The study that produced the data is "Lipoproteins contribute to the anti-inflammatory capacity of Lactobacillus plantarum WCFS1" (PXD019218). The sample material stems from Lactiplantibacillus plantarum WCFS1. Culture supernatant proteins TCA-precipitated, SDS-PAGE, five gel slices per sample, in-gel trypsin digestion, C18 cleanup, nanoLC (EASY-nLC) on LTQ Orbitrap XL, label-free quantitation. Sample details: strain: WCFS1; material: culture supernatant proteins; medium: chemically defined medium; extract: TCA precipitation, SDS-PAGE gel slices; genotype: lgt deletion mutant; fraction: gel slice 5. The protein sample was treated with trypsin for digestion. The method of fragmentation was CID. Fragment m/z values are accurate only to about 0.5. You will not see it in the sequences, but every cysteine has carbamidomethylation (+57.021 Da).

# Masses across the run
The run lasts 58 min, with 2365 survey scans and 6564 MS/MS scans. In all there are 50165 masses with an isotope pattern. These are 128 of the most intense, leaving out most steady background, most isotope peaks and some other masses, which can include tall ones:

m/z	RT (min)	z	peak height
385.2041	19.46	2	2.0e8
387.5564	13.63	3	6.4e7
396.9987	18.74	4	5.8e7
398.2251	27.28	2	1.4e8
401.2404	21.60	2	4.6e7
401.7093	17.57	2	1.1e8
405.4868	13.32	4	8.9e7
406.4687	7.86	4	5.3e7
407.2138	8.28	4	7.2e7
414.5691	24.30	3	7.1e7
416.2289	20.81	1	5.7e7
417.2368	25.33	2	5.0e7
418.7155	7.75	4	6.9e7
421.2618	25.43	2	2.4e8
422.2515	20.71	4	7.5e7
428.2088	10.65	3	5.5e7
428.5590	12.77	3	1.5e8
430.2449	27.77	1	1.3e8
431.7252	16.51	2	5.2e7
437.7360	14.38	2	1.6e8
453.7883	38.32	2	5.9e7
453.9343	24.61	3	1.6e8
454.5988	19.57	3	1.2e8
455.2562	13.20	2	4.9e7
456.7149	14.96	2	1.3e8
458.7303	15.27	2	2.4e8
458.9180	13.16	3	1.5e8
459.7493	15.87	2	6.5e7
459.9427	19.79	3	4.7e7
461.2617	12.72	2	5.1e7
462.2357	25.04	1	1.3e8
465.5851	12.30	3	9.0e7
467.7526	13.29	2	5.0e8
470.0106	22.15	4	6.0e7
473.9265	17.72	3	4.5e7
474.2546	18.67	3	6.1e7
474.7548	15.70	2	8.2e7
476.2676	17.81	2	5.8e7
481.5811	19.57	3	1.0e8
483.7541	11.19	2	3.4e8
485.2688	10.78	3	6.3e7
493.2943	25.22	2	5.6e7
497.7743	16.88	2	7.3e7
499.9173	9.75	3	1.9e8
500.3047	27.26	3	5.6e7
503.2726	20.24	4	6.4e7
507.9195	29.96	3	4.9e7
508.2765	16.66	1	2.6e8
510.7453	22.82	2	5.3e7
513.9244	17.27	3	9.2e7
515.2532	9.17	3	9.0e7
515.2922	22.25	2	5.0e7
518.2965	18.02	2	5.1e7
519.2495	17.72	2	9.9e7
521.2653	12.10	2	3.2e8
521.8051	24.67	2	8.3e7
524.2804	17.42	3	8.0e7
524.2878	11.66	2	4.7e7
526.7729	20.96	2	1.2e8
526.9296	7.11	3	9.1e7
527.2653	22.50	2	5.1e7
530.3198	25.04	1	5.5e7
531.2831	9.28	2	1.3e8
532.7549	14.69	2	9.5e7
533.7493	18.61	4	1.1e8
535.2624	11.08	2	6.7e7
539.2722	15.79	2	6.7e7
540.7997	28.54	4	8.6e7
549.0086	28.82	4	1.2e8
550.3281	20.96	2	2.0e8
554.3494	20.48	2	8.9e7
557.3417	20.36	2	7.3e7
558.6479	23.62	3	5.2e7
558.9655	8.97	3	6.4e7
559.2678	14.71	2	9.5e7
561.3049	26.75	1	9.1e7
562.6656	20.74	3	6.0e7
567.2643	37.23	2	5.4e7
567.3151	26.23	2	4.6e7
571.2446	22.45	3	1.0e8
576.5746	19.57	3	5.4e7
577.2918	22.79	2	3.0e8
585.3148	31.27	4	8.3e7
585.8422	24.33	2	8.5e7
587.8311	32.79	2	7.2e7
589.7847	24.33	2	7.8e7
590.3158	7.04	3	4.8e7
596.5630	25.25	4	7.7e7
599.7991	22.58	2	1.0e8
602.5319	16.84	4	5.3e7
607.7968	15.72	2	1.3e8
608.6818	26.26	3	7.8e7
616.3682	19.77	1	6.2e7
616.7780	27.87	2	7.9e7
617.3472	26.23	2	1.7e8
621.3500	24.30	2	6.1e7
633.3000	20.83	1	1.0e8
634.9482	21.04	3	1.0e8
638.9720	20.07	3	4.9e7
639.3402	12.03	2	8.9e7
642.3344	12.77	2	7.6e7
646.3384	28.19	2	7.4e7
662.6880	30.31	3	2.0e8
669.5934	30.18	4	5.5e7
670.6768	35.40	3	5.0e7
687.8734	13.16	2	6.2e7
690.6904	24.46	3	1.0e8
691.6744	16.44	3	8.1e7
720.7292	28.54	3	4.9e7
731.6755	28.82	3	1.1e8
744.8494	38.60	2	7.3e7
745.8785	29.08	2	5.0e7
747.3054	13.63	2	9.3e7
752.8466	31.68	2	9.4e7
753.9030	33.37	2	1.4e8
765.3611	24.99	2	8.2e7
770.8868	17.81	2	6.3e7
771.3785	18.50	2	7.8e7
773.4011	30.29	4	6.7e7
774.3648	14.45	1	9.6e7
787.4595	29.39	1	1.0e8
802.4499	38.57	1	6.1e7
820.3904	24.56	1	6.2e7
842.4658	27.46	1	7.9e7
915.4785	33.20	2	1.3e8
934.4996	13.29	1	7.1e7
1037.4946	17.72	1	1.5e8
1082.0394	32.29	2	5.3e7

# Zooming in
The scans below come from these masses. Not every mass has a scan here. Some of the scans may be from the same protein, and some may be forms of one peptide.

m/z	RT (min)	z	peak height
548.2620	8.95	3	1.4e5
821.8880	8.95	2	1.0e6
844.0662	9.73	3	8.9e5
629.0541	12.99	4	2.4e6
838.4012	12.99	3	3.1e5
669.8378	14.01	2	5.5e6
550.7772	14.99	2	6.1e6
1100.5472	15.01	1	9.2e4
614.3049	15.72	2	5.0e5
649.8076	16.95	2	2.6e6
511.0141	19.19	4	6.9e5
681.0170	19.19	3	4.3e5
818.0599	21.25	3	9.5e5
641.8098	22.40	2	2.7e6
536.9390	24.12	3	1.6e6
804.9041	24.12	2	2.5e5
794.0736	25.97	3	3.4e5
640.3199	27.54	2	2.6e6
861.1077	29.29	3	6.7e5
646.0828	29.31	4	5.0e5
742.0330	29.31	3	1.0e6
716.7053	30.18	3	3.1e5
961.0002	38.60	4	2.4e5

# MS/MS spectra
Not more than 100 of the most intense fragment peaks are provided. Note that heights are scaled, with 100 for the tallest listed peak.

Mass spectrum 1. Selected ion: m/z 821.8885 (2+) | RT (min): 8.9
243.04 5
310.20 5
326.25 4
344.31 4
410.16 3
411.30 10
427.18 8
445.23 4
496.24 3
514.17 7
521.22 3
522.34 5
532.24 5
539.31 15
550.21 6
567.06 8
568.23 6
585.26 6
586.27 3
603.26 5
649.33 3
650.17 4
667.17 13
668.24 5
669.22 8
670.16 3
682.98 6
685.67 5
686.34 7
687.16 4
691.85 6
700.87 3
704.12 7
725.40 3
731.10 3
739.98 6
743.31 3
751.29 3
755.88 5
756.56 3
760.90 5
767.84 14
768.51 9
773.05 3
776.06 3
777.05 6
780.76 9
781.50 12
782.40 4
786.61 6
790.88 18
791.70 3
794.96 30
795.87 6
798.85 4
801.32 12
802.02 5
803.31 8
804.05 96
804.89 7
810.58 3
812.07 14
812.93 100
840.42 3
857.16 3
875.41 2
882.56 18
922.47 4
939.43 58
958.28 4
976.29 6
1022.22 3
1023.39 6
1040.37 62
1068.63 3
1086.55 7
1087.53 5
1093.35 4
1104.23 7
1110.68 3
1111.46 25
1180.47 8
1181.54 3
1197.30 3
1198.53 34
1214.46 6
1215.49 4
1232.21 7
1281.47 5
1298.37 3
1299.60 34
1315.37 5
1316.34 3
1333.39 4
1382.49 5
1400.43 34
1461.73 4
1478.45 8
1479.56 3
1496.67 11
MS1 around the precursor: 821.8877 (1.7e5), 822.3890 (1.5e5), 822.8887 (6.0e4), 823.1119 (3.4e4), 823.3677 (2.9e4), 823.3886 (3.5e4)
Best hit: NQTTSATGNTQQTYK
Reliability: 99%
Protein: DNA-entry nuclease (endA, F9URZ6)
Interpreted peaks: 812.93 [parent-H2O++]; 1040.37 [y9]; 939.43 [y8]; 1400.43 [y13]; 1198.53 [y11]; 1299.60 [y12]; 1111.46 [y10]; 882.56 [y7]; 539.31 [y4]; 667.17 [y5]; 1496.67 [b14]; 411.30 [y3]; 768.51 [y6]; 1180.47 [y11-H2O]; 427.18 [b4-H2O]; 686.34 [b7-H2O]; 1086.55 [b11-H2O]; 514.17 [b5-H2O]; 585.26 [b6-H2O]; 1214.46 [b12-H2O]; 976.29 [b10]; 668.24 [y5 iso1]; 310.20 [y2]; 532.24 [b5]; 603.26 [b6]; 243.04 [b2]; 326.25 [b3-H2O]; 344.31 [b3]; 445.23 [b4]; 922.47 [y8-NH3]; 743.31 [b8-H2O]; 649.33 [y5-H2O]; 875.41 [b9]

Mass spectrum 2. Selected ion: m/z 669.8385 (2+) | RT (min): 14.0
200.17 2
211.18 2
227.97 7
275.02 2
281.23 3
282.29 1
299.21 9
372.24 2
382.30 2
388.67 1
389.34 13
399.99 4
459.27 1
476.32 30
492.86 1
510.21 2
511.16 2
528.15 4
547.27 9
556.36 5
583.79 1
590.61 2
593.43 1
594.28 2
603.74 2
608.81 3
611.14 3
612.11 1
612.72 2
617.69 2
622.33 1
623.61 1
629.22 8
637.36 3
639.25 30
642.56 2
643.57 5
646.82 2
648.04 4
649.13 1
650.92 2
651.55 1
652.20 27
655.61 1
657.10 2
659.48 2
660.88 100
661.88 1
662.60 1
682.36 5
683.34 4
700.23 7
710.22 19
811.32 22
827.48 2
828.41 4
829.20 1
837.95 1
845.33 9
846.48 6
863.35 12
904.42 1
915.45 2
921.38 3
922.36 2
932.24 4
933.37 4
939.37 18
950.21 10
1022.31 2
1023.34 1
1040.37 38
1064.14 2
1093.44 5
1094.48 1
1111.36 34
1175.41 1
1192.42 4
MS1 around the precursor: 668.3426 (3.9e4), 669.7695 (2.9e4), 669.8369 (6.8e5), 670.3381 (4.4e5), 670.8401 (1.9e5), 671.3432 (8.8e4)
Best hit: NLATQTAYSNQK
Reliability: 99%
Protein: DNA-entry nuclease (endA, F9URZ6)
Interpreted peaks: 660.88 [parent-H2O++]; 1040.37 [y9]; 1111.36 [y10]; 639.25 [y5]; 476.32 [y4]; 811.32 [y7]; 710.22 [y6]; 939.37 [y8]; 863.35 [b8]; 950.21 [b9]; 299.21 [b3]; 845.33 [b8-H2O]; 547.27 [y10-H2O++]; 629.22 [b6]; 227.97 [b2]; 700.23 [b7]; 846.48 [b8-H2O iso1]; 682.36 [b7-H2O]; 1093.44 [y10-H2O]; 556.36 [y10++]; 528.15 [b5]; 399.99 [b4]; 1192.42 [b11]; 933.37 [b9-NH3]; 921.38 [y8-H2O]; 611.14 [b6-H2O]; 200.17 [a2]; 603.74 [y11-H2O++]; 1022.31 [y9-H2O]

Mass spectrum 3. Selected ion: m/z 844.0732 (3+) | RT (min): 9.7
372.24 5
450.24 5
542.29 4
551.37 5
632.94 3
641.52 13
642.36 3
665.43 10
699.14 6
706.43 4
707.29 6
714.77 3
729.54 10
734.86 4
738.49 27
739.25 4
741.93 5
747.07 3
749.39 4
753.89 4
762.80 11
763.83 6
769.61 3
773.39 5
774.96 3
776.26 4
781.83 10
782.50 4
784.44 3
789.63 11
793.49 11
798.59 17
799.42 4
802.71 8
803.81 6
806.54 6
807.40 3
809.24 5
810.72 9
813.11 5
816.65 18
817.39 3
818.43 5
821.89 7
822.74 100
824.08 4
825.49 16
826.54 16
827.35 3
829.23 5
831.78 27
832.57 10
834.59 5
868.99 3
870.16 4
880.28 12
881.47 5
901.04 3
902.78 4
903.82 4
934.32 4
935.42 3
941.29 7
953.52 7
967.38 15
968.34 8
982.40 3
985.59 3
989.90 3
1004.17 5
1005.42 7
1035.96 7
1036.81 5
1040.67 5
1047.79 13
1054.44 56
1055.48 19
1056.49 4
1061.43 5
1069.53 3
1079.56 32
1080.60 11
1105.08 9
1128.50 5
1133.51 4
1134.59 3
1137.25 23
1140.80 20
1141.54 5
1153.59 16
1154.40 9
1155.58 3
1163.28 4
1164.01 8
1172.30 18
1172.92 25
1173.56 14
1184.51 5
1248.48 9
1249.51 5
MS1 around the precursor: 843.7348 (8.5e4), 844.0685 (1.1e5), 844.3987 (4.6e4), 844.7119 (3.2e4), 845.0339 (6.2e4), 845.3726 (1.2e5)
Best hit: GKADSTM(ox)QVAGADKVSSSQNTSTSR via the M+1 peak
Reliability: 99%
Protein: DNA-entry nuclease (endA, F9URZ6)
Interpreted peaks: 1054.44 [y10]; 1079.56 [y21++]; 738.49 [b15++]; 1172.92 [y23++]; 1137.25 [y22++]; 1055.48 [y10 iso1]; 816.65 [b17-H2O++]; 798.59 [y16++]; 1153.59 [y11]; 825.49 [b17++]; 967.38 [y9]; 641.52 [y12++]; 880.28 [y8]; 789.63 [y16-H2O++]; 762.80 [y15++]; 793.49 [y7]; 665.43 [y6]; 781.83 [b16++]; 729.54 [b15-H2O++]; 1248.48 [b13]; 1154.40 [y11 iso1]; 968.34 [y9 iso1]; 1005.42 [b10]; 707.29 [b7]; 450.24 [y4]; 881.47 [y8 iso1]; 1249.51 [b13 iso1]; 372.24 [b4]; 551.37 [y5]; 1133.51 [b12]; 934.32 [b9]

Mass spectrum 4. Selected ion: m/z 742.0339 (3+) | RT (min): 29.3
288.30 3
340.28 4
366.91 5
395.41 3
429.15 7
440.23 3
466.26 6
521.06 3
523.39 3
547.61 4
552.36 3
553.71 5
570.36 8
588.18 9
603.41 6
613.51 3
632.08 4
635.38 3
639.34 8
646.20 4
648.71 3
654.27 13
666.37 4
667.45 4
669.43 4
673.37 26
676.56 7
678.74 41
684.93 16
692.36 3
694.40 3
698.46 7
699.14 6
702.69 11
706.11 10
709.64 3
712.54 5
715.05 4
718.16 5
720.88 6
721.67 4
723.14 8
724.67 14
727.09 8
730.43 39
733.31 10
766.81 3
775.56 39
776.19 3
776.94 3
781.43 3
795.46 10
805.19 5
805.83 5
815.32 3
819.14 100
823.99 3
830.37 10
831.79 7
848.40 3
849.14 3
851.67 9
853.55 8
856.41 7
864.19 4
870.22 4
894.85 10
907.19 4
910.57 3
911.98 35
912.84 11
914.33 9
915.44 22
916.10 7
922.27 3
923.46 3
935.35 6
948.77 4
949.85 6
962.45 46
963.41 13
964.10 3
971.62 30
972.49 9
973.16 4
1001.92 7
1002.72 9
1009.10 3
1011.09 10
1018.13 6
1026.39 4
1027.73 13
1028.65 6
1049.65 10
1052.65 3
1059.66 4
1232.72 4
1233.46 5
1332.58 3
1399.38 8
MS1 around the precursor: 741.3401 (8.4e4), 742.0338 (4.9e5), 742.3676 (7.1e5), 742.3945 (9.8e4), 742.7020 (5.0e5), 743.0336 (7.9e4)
Best hit: TAQTWSPTGWHNQPITVN(deam)GK
Reliability: 45%
Alternative assignments: TAQTWSPTGWHN(deam)QPITVNGK (25%); TAQTWSPTGWHN(deam)QPLTVNGK (25%)
Protein: DNA-entry nuclease (endA, F9URZ6)
Interpreted peaks for the first candidate: 819.14 [y15++]; 962.45 [y17++]; 775.56 [y14++]; 911.98 [y16++]; 971.62 [y9]; 894.85 [b16-H2O++]; 1011.09 [b18++]; 972.49 [y9 iso1]; 588.18 [b5]; 853.55 [b15++]; 727.09 [y13++]; 856.41 [b8-NH3]

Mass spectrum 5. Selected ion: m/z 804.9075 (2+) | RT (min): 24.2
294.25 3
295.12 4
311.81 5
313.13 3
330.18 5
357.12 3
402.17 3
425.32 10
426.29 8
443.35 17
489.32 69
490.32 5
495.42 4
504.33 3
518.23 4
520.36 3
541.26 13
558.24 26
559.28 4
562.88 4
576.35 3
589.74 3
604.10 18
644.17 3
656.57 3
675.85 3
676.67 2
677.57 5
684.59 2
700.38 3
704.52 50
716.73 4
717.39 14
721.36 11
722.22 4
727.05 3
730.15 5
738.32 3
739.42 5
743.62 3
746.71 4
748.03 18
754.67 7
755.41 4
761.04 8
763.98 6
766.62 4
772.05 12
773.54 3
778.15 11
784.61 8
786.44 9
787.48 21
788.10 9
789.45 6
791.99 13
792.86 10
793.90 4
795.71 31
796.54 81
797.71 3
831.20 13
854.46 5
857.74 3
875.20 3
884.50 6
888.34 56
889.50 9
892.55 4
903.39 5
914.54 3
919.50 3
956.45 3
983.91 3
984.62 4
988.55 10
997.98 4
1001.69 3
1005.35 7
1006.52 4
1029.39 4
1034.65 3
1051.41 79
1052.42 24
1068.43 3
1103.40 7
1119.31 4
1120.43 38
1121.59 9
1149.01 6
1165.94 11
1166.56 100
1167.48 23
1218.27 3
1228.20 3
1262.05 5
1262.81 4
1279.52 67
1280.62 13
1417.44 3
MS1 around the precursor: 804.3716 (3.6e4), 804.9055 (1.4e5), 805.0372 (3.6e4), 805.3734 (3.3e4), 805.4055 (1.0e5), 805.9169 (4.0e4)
Best hit: NSKIDYGNLDSLNR
Reliability: 99%
Protein: DNA-entry nuclease (endA, F9URZ6)
Interpreted peaks: 1166.56 [y10]; 1051.41 [y9]; 489.32 [y4]; 1279.52 [y11]; 888.34 [y8]; 704.52 [y12++]; 1120.43 [b10]; 795.71 [parent-H2O++]; 558.24 [b5]; 1052.42 [y9 iso1]; 1167.48 [y10 iso1]; 604.10 [y5]; 748.03 [y13++]; 443.35 [b4]; 717.39 [y6]; 1280.62 [y11 iso1]; 831.20 [y7]; 541.26 [b5-NH3]; 721.36 [b6]; 778.15 [b7]; 425.32 [b4-H2O]; 889.50 [y8 iso1]; 1121.59 [b10 iso1]; 1103.40 [b10-NH3]; 1005.35 [b9]; 490.32 [y4 iso1]; 330.18 [b3]; 1006.52 [b9 iso1]; 559.28 [b5 iso1]; 722.22 [b6 iso1]; 875.20 [b8-NH3]; 313.13 [b3-NH3]; 402.17 [y3]

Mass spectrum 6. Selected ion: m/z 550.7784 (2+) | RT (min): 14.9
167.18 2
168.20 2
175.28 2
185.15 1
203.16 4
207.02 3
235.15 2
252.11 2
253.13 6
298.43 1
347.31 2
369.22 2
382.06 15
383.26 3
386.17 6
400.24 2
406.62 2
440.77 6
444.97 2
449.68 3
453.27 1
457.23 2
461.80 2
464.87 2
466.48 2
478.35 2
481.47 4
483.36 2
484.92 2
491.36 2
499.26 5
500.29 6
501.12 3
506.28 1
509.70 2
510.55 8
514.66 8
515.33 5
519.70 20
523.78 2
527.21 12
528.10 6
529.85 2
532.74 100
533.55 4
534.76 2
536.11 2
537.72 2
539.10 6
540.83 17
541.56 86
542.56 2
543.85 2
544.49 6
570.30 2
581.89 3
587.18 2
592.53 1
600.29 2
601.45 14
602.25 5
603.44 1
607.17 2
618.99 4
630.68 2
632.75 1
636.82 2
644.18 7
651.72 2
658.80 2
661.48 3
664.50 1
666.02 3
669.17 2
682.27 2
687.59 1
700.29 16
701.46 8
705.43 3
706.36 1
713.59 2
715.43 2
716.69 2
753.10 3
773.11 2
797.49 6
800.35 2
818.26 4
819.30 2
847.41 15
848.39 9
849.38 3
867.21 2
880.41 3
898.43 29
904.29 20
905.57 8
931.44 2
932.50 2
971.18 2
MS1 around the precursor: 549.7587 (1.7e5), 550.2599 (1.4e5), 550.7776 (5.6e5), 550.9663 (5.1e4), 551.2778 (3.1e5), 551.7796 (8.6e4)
Best hit: TTTDTAYLSK
Reliability: 85%
Protein: DNA-entry nuclease (endA, F9URZ6)
Interpreted peaks: 541.56 [parent-H2O++]; 898.43 [y8]; 510.55 [y4]; 797.49 [y7]; 203.16 [b2]; 880.41 [y8-H2O]

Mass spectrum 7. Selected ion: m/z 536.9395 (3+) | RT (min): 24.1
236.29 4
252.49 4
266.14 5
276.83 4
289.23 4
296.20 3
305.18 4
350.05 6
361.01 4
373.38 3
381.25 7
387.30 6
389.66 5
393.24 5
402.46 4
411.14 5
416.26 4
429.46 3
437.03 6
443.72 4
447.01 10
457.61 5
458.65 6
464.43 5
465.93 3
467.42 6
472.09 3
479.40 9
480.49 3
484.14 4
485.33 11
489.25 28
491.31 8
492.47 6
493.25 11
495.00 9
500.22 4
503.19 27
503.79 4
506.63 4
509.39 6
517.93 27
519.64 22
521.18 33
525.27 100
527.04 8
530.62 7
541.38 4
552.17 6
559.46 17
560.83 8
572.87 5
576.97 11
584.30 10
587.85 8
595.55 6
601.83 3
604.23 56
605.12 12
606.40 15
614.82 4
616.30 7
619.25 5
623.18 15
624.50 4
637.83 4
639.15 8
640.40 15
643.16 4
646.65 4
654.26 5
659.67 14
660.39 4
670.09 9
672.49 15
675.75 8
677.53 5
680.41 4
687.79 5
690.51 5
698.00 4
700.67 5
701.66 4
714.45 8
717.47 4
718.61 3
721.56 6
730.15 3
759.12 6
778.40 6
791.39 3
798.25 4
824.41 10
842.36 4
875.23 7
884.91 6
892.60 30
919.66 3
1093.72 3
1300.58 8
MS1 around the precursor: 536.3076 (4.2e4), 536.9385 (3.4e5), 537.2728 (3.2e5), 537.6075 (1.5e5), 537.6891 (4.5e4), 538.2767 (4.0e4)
The same neutral mass as scan 5, in a different charge state and at about the same time. Recurring here: scan 5's b7, y4, y5 and y6.
Best hit: NSKIDYGNLDSLNR
Reliability: 99%
Protein: DNA-entry nuclease (endA, F9URZ6)
Interpreted peaks: 604.23 [y5]; 892.60 [b8]; 489.25 [y4]; 503.19 [b9++]; 640.40 [y11++]; 605.12 [y5 iso1]; 447.01 [b8++]; 560.83 [b10++]; 778.40 [b7]; 717.47 [y6]; 289.23 [y2]; 416.26 [y7++]

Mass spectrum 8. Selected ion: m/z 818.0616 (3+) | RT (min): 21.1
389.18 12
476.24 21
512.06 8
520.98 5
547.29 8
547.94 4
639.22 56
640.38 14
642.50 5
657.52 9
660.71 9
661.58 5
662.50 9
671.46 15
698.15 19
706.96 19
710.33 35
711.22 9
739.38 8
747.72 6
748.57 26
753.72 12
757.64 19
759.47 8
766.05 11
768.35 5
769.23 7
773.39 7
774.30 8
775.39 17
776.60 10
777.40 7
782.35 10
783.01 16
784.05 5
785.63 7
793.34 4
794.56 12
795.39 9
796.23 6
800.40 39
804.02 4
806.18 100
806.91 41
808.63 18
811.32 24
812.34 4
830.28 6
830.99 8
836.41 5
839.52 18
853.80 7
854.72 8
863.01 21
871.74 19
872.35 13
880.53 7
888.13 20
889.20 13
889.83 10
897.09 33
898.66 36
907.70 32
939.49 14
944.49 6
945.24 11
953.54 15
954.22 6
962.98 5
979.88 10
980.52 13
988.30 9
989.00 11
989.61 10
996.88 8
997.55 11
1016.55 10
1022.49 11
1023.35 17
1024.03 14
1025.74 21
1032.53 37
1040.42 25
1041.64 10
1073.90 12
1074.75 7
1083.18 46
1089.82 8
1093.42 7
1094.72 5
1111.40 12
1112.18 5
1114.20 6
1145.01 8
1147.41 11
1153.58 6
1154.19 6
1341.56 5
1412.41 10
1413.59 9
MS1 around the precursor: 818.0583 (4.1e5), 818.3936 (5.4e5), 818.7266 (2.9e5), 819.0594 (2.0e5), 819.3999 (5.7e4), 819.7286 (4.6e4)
Against scan 2, this peptide measures about 1113.50 Da heavier. The peaks in common include scan 2's y4, y5, y6, y7, y8, y9 and y10. Shifted by that mass: scan 2's b2 to 1341.56 (b13 here).
Best hit: ASEDGSLDNPKNLATQTAYSNQK
Reliability: 99%
Protein: DNA-entry nuclease (endA, F9URZ6)
Interpreted peaks: 639.22 [y5]; 1083.18 [y20++]; 1032.53 [b20++]; 898.66 [b18-H2O++]; 710.33 [y6]; 897.09 [y16++]; 907.70 [b18++]; 1040.42 [y9]; 811.32 [y7]; 476.24 [y4]; 863.01 [b17-H2O++]; 1025.74 [y19++]; 706.96 [b14++]; 757.64 [b15++]; 839.52 [y15++]; 775.39 [b8]; 953.54 [y17++]; 671.46 [b13++]; 939.49 [y8]; 640.38 [y5 iso1]; 872.35 [b17++ or b9-NH3]; 1111.40 [y10]; 389.18 [y3]; 989.00 [b19++]; 1147.41 [y21++]; 1022.49 [y9-H2O]; 782.35 [y14++]; 979.88 [b19-H2O++]; 662.50 [b13-H2O++]; 711.22 [y6 iso1]; 996.88 [y18++]; 1093.42 [y10-H2O]; 773.39 [y14-H2O++]; 944.49 [y17-H2O++]; 1153.58 [b22++]; 1341.56 [b13]; 793.34 [y7-H2O]; 812.34 [y7 iso1]

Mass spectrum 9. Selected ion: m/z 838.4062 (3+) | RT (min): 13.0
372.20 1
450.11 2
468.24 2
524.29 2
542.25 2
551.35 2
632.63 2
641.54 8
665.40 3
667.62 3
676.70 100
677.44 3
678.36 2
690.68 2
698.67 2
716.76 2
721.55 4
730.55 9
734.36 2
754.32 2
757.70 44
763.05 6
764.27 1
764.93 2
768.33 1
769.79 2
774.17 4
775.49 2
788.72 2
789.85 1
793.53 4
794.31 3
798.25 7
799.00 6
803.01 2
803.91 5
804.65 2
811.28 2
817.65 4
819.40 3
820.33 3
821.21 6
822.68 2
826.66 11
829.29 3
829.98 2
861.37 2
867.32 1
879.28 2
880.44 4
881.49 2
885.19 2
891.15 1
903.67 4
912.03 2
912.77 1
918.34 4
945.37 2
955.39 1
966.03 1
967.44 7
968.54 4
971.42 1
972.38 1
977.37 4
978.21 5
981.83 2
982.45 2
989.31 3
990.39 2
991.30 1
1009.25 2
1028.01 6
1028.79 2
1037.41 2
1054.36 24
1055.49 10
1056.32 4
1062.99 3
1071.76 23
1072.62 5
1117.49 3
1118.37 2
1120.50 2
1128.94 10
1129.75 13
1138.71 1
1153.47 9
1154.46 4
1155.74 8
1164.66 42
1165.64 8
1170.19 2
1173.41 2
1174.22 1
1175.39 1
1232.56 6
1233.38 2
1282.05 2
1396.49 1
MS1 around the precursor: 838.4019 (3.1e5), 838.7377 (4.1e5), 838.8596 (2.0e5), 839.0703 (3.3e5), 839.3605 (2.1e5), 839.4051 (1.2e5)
Best hit: GKADSTMQVAGADKVSSSQNTSTSR
Reliability: 99%
Protein: DNA-entry nuclease (endA, F9URZ6)
Interpreted peaks: 1164.66 [y23++]; 1054.36 [y10]; 1071.76 [y21++]; 1128.94 [y22++]; 1055.49 [y10 iso1]; 730.55 [b15++]; 1153.47 [y11]; 1155.74 [y23-H2O++]; 641.54 [y12++]; 967.44 [y9]; 763.05 [y15++]; 1028.01 [y20++]; 1232.56 [b13]; 880.44 [y8]; 918.34 [b9]; 1154.46 [y11 iso1]; 665.40 [y6]; 1117.49 [b12]; 819.40 [b8]; 881.49 [y8 iso1]; 1233.38 [b13 iso1]; 1118.37 [b12 iso1]; 912.03 [y18++]

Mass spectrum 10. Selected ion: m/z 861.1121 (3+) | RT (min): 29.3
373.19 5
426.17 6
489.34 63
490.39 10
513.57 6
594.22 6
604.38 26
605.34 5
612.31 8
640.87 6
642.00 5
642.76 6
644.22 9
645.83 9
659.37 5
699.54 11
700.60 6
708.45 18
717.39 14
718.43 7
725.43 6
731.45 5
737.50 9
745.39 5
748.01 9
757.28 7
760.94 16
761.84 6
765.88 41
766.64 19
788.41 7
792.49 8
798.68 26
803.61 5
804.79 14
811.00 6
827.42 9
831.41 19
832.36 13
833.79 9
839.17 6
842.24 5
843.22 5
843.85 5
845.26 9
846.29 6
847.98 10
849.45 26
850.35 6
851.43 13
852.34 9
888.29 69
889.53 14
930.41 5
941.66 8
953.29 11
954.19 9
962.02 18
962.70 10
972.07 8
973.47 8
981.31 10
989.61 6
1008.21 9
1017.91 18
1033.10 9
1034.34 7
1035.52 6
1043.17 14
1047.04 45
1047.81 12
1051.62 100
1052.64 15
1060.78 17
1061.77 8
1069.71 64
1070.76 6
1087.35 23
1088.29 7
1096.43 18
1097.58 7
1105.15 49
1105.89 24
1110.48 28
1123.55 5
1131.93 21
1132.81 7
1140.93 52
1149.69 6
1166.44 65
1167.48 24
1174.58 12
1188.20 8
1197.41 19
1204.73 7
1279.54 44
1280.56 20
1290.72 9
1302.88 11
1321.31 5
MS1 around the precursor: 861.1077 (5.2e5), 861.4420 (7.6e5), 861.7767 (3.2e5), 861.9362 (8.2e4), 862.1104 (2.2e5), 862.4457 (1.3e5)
Compared with scan 5, this peptide measures about 972.51 Da heavier. Recurring here: that scan's y5, y6, y7, y8, y9, y10, y11 and y13++.
Best hit: STLAASQWKNSKIDYGNLDSLNR
Reliability: 99%
Protein: DNA-entry nuclease (endA, F9URZ6)
Interpreted peaks: 1051.62 [y9]; 888.29 [y8]; 1166.44 [y10]; 1069.71 [y18++]; 489.34 [y4]; 1140.93 [y20++]; 1105.15 [y19++]; 1047.04 [b19++]; 1279.54 [y11]; 765.88 [b14++]; 604.38 [y5]; 798.68 [y21+++]; 1167.48 [y10 iso1]; 1087.35 [b10]; 1280.56 [y11 iso1]; 831.41 [y7]; 1197.41 [y21++]; 708.45 [b13++]; 962.02 [y16++]; 760.94 [y20+++]; 1052.64 [y9 iso1]; 717.39 [y6]; 804.79 [y14++]; 832.36 [y7 iso1]; 1174.58 [b11]; 490.39 [y4 iso1]; 748.01 [y13++]; 827.42 [b8-H2O]; 845.26 [b8]; 973.47 [b9]; 718.43 [y6 iso1]; 1088.29 [b10 iso1]; 989.61 [b18++]; 846.29 [b8 iso1]; 426.17 [b5-H2O]; 659.37 [b7]; 605.34 [y5 iso1]; 373.19 [b4]

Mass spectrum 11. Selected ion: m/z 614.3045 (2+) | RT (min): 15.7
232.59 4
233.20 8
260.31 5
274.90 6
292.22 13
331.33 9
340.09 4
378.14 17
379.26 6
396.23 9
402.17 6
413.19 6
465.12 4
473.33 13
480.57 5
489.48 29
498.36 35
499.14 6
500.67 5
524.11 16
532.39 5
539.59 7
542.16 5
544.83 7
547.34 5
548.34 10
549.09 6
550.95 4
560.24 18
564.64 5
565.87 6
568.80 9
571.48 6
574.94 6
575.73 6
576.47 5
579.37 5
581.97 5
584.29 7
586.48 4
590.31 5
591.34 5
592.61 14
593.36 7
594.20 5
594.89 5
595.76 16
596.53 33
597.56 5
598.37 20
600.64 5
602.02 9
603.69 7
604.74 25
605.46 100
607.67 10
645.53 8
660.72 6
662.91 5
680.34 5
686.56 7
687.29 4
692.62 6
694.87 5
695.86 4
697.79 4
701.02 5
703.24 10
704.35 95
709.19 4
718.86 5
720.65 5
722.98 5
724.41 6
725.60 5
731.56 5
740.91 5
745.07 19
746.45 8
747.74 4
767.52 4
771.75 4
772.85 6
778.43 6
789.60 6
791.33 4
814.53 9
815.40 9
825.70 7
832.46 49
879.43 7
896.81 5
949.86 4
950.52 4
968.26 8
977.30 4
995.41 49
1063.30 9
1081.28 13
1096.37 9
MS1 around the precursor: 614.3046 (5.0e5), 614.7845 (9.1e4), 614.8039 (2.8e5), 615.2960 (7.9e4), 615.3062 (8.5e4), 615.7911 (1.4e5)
Best hit: MTYQSGSAAAIK
Reliability: 99%
Protein: DNA-entry nuclease (endA, F9URZ6)
Interpreted peaks: 605.46 [parent-H2O++]; 704.35 [y8]; 995.41 [y10]; 832.46 [y9]; 498.36 [y10++]; 560.24 [y6]; 378.14 [b3-H2O]; 524.11 [b4]; 473.33 [y5]; 1081.28 [b11]; 331.33 [y3]; 1096.37 [y11]; 1063.30 [b11-H2O]; 396.23 [b3]; 968.26 [b10]; 379.26 [b3-H2O iso1]; 402.17 [y4]; 687.29 [y8-NH3]

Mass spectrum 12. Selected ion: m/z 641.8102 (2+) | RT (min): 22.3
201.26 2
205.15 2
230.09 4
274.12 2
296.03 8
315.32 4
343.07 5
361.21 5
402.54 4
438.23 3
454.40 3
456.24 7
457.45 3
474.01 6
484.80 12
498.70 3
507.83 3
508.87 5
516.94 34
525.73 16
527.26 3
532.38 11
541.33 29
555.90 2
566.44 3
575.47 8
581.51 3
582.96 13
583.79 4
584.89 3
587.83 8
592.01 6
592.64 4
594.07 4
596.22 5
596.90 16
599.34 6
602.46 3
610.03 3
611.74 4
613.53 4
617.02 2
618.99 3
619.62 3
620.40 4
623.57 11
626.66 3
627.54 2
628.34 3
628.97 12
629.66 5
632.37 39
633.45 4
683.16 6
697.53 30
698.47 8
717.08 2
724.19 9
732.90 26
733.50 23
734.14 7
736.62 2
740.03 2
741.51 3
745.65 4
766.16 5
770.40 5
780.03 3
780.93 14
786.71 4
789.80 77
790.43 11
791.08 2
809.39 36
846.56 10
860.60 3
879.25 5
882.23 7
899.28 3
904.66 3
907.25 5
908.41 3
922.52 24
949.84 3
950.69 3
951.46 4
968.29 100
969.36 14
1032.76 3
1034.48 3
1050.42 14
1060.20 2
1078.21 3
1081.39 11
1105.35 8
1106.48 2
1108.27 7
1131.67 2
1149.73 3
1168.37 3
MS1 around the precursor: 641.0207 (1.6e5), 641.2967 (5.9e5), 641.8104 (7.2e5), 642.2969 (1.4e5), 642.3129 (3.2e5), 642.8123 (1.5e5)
Best hit: TMQIYEDQVR
Reliability: 99%
Protein: DNA-entry nuclease (endA, F9URZ6)
Interpreted peaks: 632.37 [parent-H2O++]; 809.39 [y6]; 516.94 [y4 or y8-H2O++]; 922.52 [y7]; 525.73 [y8++]; 1050.42 [y8]; 456.24 [b4-H2O]; 766.16 [b6]; 361.21 [b3]; 343.07 [b3-H2O]; 628.34 [y5-H2O]; 205.15 [a2]; 274.12 [y2]

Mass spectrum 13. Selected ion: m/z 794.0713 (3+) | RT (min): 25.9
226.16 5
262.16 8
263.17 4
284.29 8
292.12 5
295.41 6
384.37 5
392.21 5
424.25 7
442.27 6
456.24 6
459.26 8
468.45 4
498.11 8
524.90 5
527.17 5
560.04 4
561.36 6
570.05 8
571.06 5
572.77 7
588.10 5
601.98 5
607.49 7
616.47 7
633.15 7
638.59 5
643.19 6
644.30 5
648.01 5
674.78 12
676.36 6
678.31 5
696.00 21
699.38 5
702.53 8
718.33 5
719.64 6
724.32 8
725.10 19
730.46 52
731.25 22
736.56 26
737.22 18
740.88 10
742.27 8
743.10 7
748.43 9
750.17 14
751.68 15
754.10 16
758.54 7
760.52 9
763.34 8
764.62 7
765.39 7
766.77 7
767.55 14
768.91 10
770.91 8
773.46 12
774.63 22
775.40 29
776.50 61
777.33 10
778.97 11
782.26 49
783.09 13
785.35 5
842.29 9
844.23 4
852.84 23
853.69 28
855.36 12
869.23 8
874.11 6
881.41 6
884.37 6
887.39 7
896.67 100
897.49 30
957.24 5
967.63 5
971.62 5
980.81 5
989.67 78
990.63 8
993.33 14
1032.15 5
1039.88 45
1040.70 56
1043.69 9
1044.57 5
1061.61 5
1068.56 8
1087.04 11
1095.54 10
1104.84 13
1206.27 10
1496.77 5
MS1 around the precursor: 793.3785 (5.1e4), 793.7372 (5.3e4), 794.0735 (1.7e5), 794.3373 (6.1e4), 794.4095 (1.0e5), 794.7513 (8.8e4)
Best hit: TAQTWSPTGWHNQPITVNGKR via the M+1 peak
Reliability: 45%
Alternative assignments: TAQ(deam)TWSPTGWHNQPITVNGKR (15%); TAQ(deam)TWSPTGWHNQPLTVNGKR (15%); TAQTWSPTGWHN(deam)QPITVNGKR (5%)
Protein: DNA-entry nuclease (endA, F9URZ6)
Interpreted peaks for the first candidate: 896.67 [y16++]; 989.67 [y17++]; 1039.88 [y18++]; 853.69 [b15++]; 736.56 [y19+++]; 852.84 [y15++]; 754.10 [y13++]; 855.36 [b8-H2O]; 748.43 [b13++]; 456.24 [y4-H2O]

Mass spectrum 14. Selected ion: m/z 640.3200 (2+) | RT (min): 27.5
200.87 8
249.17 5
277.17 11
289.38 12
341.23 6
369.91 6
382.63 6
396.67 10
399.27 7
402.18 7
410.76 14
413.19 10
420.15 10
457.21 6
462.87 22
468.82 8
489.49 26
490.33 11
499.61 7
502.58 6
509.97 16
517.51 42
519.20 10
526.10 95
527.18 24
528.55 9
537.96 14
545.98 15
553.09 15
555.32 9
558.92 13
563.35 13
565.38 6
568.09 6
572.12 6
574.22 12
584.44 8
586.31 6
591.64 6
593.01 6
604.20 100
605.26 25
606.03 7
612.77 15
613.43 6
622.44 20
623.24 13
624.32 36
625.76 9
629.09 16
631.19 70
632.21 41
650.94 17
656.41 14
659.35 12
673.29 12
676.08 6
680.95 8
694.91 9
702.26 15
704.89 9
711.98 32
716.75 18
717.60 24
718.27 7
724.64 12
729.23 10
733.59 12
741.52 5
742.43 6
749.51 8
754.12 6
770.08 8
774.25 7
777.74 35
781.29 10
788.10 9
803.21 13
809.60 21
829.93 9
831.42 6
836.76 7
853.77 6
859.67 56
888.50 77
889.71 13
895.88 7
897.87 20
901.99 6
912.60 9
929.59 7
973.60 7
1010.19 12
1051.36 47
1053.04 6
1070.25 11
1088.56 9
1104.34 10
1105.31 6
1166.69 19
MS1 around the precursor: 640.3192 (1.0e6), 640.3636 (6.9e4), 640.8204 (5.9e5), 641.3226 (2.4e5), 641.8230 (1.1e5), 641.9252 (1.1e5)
Relative to scan 7, this peptide measures about 329.17 Da lighter. The peaks in common include scan 7's y2, y4, y5 and y6. Moved by the same mass: that scan's b8 to 563.35 (b5 here).
Best hit: IDYGNLDSLNR
Reliability: 99%
Protein: DNA-entry nuclease (endA, F9URZ6)
Interpreted peaks: 604.20 [y5]; 526.10 [y9++]; 888.50 [y8]; 631.19 [parent-H2O++]; 1051.36 [y9]; 517.51 [y9-H2O++]; 489.49 [y4]; 605.26 [y5 iso1]; 717.60 [y6]; 1166.69 [y10]; 563.35 [b5]; 659.35 [b6-NH3]; 289.38 [y2]; 490.33 [y4 iso1]; 1088.56 [b10-NH3]; 402.18 [y3]; 973.60 [b9-H2O]; 586.31 [y5-H2O]; 831.42 [y7]

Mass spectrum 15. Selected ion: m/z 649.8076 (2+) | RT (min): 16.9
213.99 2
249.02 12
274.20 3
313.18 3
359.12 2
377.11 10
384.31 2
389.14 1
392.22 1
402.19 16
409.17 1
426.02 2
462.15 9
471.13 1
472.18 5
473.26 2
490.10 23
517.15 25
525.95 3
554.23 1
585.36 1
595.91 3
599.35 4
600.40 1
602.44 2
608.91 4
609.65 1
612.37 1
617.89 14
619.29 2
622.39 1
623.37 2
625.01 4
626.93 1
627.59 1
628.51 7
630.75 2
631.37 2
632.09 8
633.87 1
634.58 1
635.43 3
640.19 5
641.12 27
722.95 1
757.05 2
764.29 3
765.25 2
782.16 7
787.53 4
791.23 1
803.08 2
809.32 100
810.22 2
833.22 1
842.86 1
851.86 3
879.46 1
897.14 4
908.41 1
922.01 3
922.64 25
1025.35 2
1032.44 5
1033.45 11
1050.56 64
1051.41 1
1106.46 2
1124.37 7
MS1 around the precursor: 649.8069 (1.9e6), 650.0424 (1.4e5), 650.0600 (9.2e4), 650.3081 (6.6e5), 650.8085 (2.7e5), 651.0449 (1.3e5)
Against scan 12, the neutral mass is about 15.99 Da heavier. The peaks in common include scan 12's y2, y6 and y8. Shifted by that mass: scan 12's b3 to 377.11, b6 to 782.16.
Best hit: TM(ox)QIYEDQVR
Reliability: 99%
Protein: DNA-entry nuclease (endA, F9URZ6)
Interpreted peaks: 809.32 [y6]; 1050.56 [y8]; 517.15 [y4]; 490.10 [b4]; 402.19 [y3]; 249.02 [b2]; 1033.45 [y8-NH3]; 377.11 [b3]; 462.15 [a4]; 1124.37 [b9]; 782.16 [b6]; 472.18 [b4-H2O]; 1032.44 [y8-H2O]; 897.14 [b7]; 599.35 [y9++]; 274.20 [y2]; 764.29 [b6-H2O]; 1025.35 [b8]; 1106.46 [b9-H2O]; 810.22 [y6 iso1]; 1051.41 [y8 iso1]

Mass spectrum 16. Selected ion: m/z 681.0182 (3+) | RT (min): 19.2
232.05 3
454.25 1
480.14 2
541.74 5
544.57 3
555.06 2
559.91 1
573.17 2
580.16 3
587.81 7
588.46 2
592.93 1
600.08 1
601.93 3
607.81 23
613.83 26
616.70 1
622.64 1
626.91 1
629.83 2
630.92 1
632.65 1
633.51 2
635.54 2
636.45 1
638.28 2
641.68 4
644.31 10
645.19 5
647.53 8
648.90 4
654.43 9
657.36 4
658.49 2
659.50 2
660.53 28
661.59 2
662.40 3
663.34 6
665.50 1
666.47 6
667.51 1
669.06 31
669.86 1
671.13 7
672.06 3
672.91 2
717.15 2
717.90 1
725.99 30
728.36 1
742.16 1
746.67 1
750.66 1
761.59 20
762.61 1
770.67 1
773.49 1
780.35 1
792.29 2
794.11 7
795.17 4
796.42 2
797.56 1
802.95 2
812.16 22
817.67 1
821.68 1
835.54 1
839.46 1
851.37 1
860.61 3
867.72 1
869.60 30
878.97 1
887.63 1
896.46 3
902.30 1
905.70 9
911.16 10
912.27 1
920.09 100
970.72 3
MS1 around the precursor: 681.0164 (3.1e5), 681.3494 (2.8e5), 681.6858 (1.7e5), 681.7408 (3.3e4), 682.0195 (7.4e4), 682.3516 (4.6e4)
Best hit: TTTDTAYLSKANLGRSEGR
Reliability: 99%
Protein: DNA-entry nuclease (endA, F9URZ6)
Interpreted peaks: 920.09 [y17++]; 725.99 [y13++]; 869.60 [y16++]; 613.83 [y17+++]; 607.81 [y17-H2O+++]; 812.16 [y15++]; 761.59 [y14++]; 911.16 [y17-H2O++]; 644.31 [y12++ or y6-NH3]; 905.70 [b17++]; 647.53 [y18+++]; 587.81 [y11++]; 232.05 [y2]; 970.72 [y18++]; 896.46 [b17-H2O++]; 544.57 [y10++]

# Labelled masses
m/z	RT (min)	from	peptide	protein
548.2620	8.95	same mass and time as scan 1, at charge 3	NQTTSATGNTQQTYK	endA
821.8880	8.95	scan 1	NQTTSATGNTQQTYK	endA
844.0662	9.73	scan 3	GKADSTM(ox)QVAGADKVSSSQNTSTSR via the M+1 peak	endA
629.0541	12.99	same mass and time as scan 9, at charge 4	GKADSTMQVAGADKVSSSQNTSTSR	endA
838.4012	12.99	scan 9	GKADSTMQVAGADKVSSSQNTSTSR	endA
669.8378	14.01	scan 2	NLATQTAYSNQK	endA
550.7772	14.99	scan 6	TTTDTAYLSK	endA
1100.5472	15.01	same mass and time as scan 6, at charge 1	TTTDTAYLSK	endA
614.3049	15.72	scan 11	MTYQSGSAAAIK	endA
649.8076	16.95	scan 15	TM(ox)QIYEDQVR	endA
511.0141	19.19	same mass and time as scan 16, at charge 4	TTTDTAYLSKANLGRSEGR	endA
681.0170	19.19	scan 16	TTTDTAYLSKANLGRSEGR	endA
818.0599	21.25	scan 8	ASEDGSLDNPKNLATQTAYSNQK	endA
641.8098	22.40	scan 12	TMQIYEDQVR	endA
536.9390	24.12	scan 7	NSKIDYGNLDSLNR	endA
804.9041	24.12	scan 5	NSKIDYGNLDSLNR	endA
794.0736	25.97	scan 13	TAQTWSPTGWHNQPITVNGKR via the M+1 peak (modification uncertain)	endA
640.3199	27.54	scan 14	IDYGNLDSLNR	endA
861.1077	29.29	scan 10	STLAASQWKNSKIDYGNLDSLNR	endA
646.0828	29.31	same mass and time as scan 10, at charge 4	STLAASQWKNSKIDYGNLDSLNR	endA
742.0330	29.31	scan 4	TAQTWSPTGWHNQPITVN(deam)GK (site uncertain)	endA
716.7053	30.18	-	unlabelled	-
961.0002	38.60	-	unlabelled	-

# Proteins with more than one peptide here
- Scans 1, 2, 3, 4, 5, 6, 7, 8, 9, 10, 11, 12, 13, 14, 15 and 16: 13 peptides of DNA-entry nuclease (endA, F9URZ6). These scans cover residues 46-60, 65-76, 82-144, 170-202 and 262-286 of its 314 residues.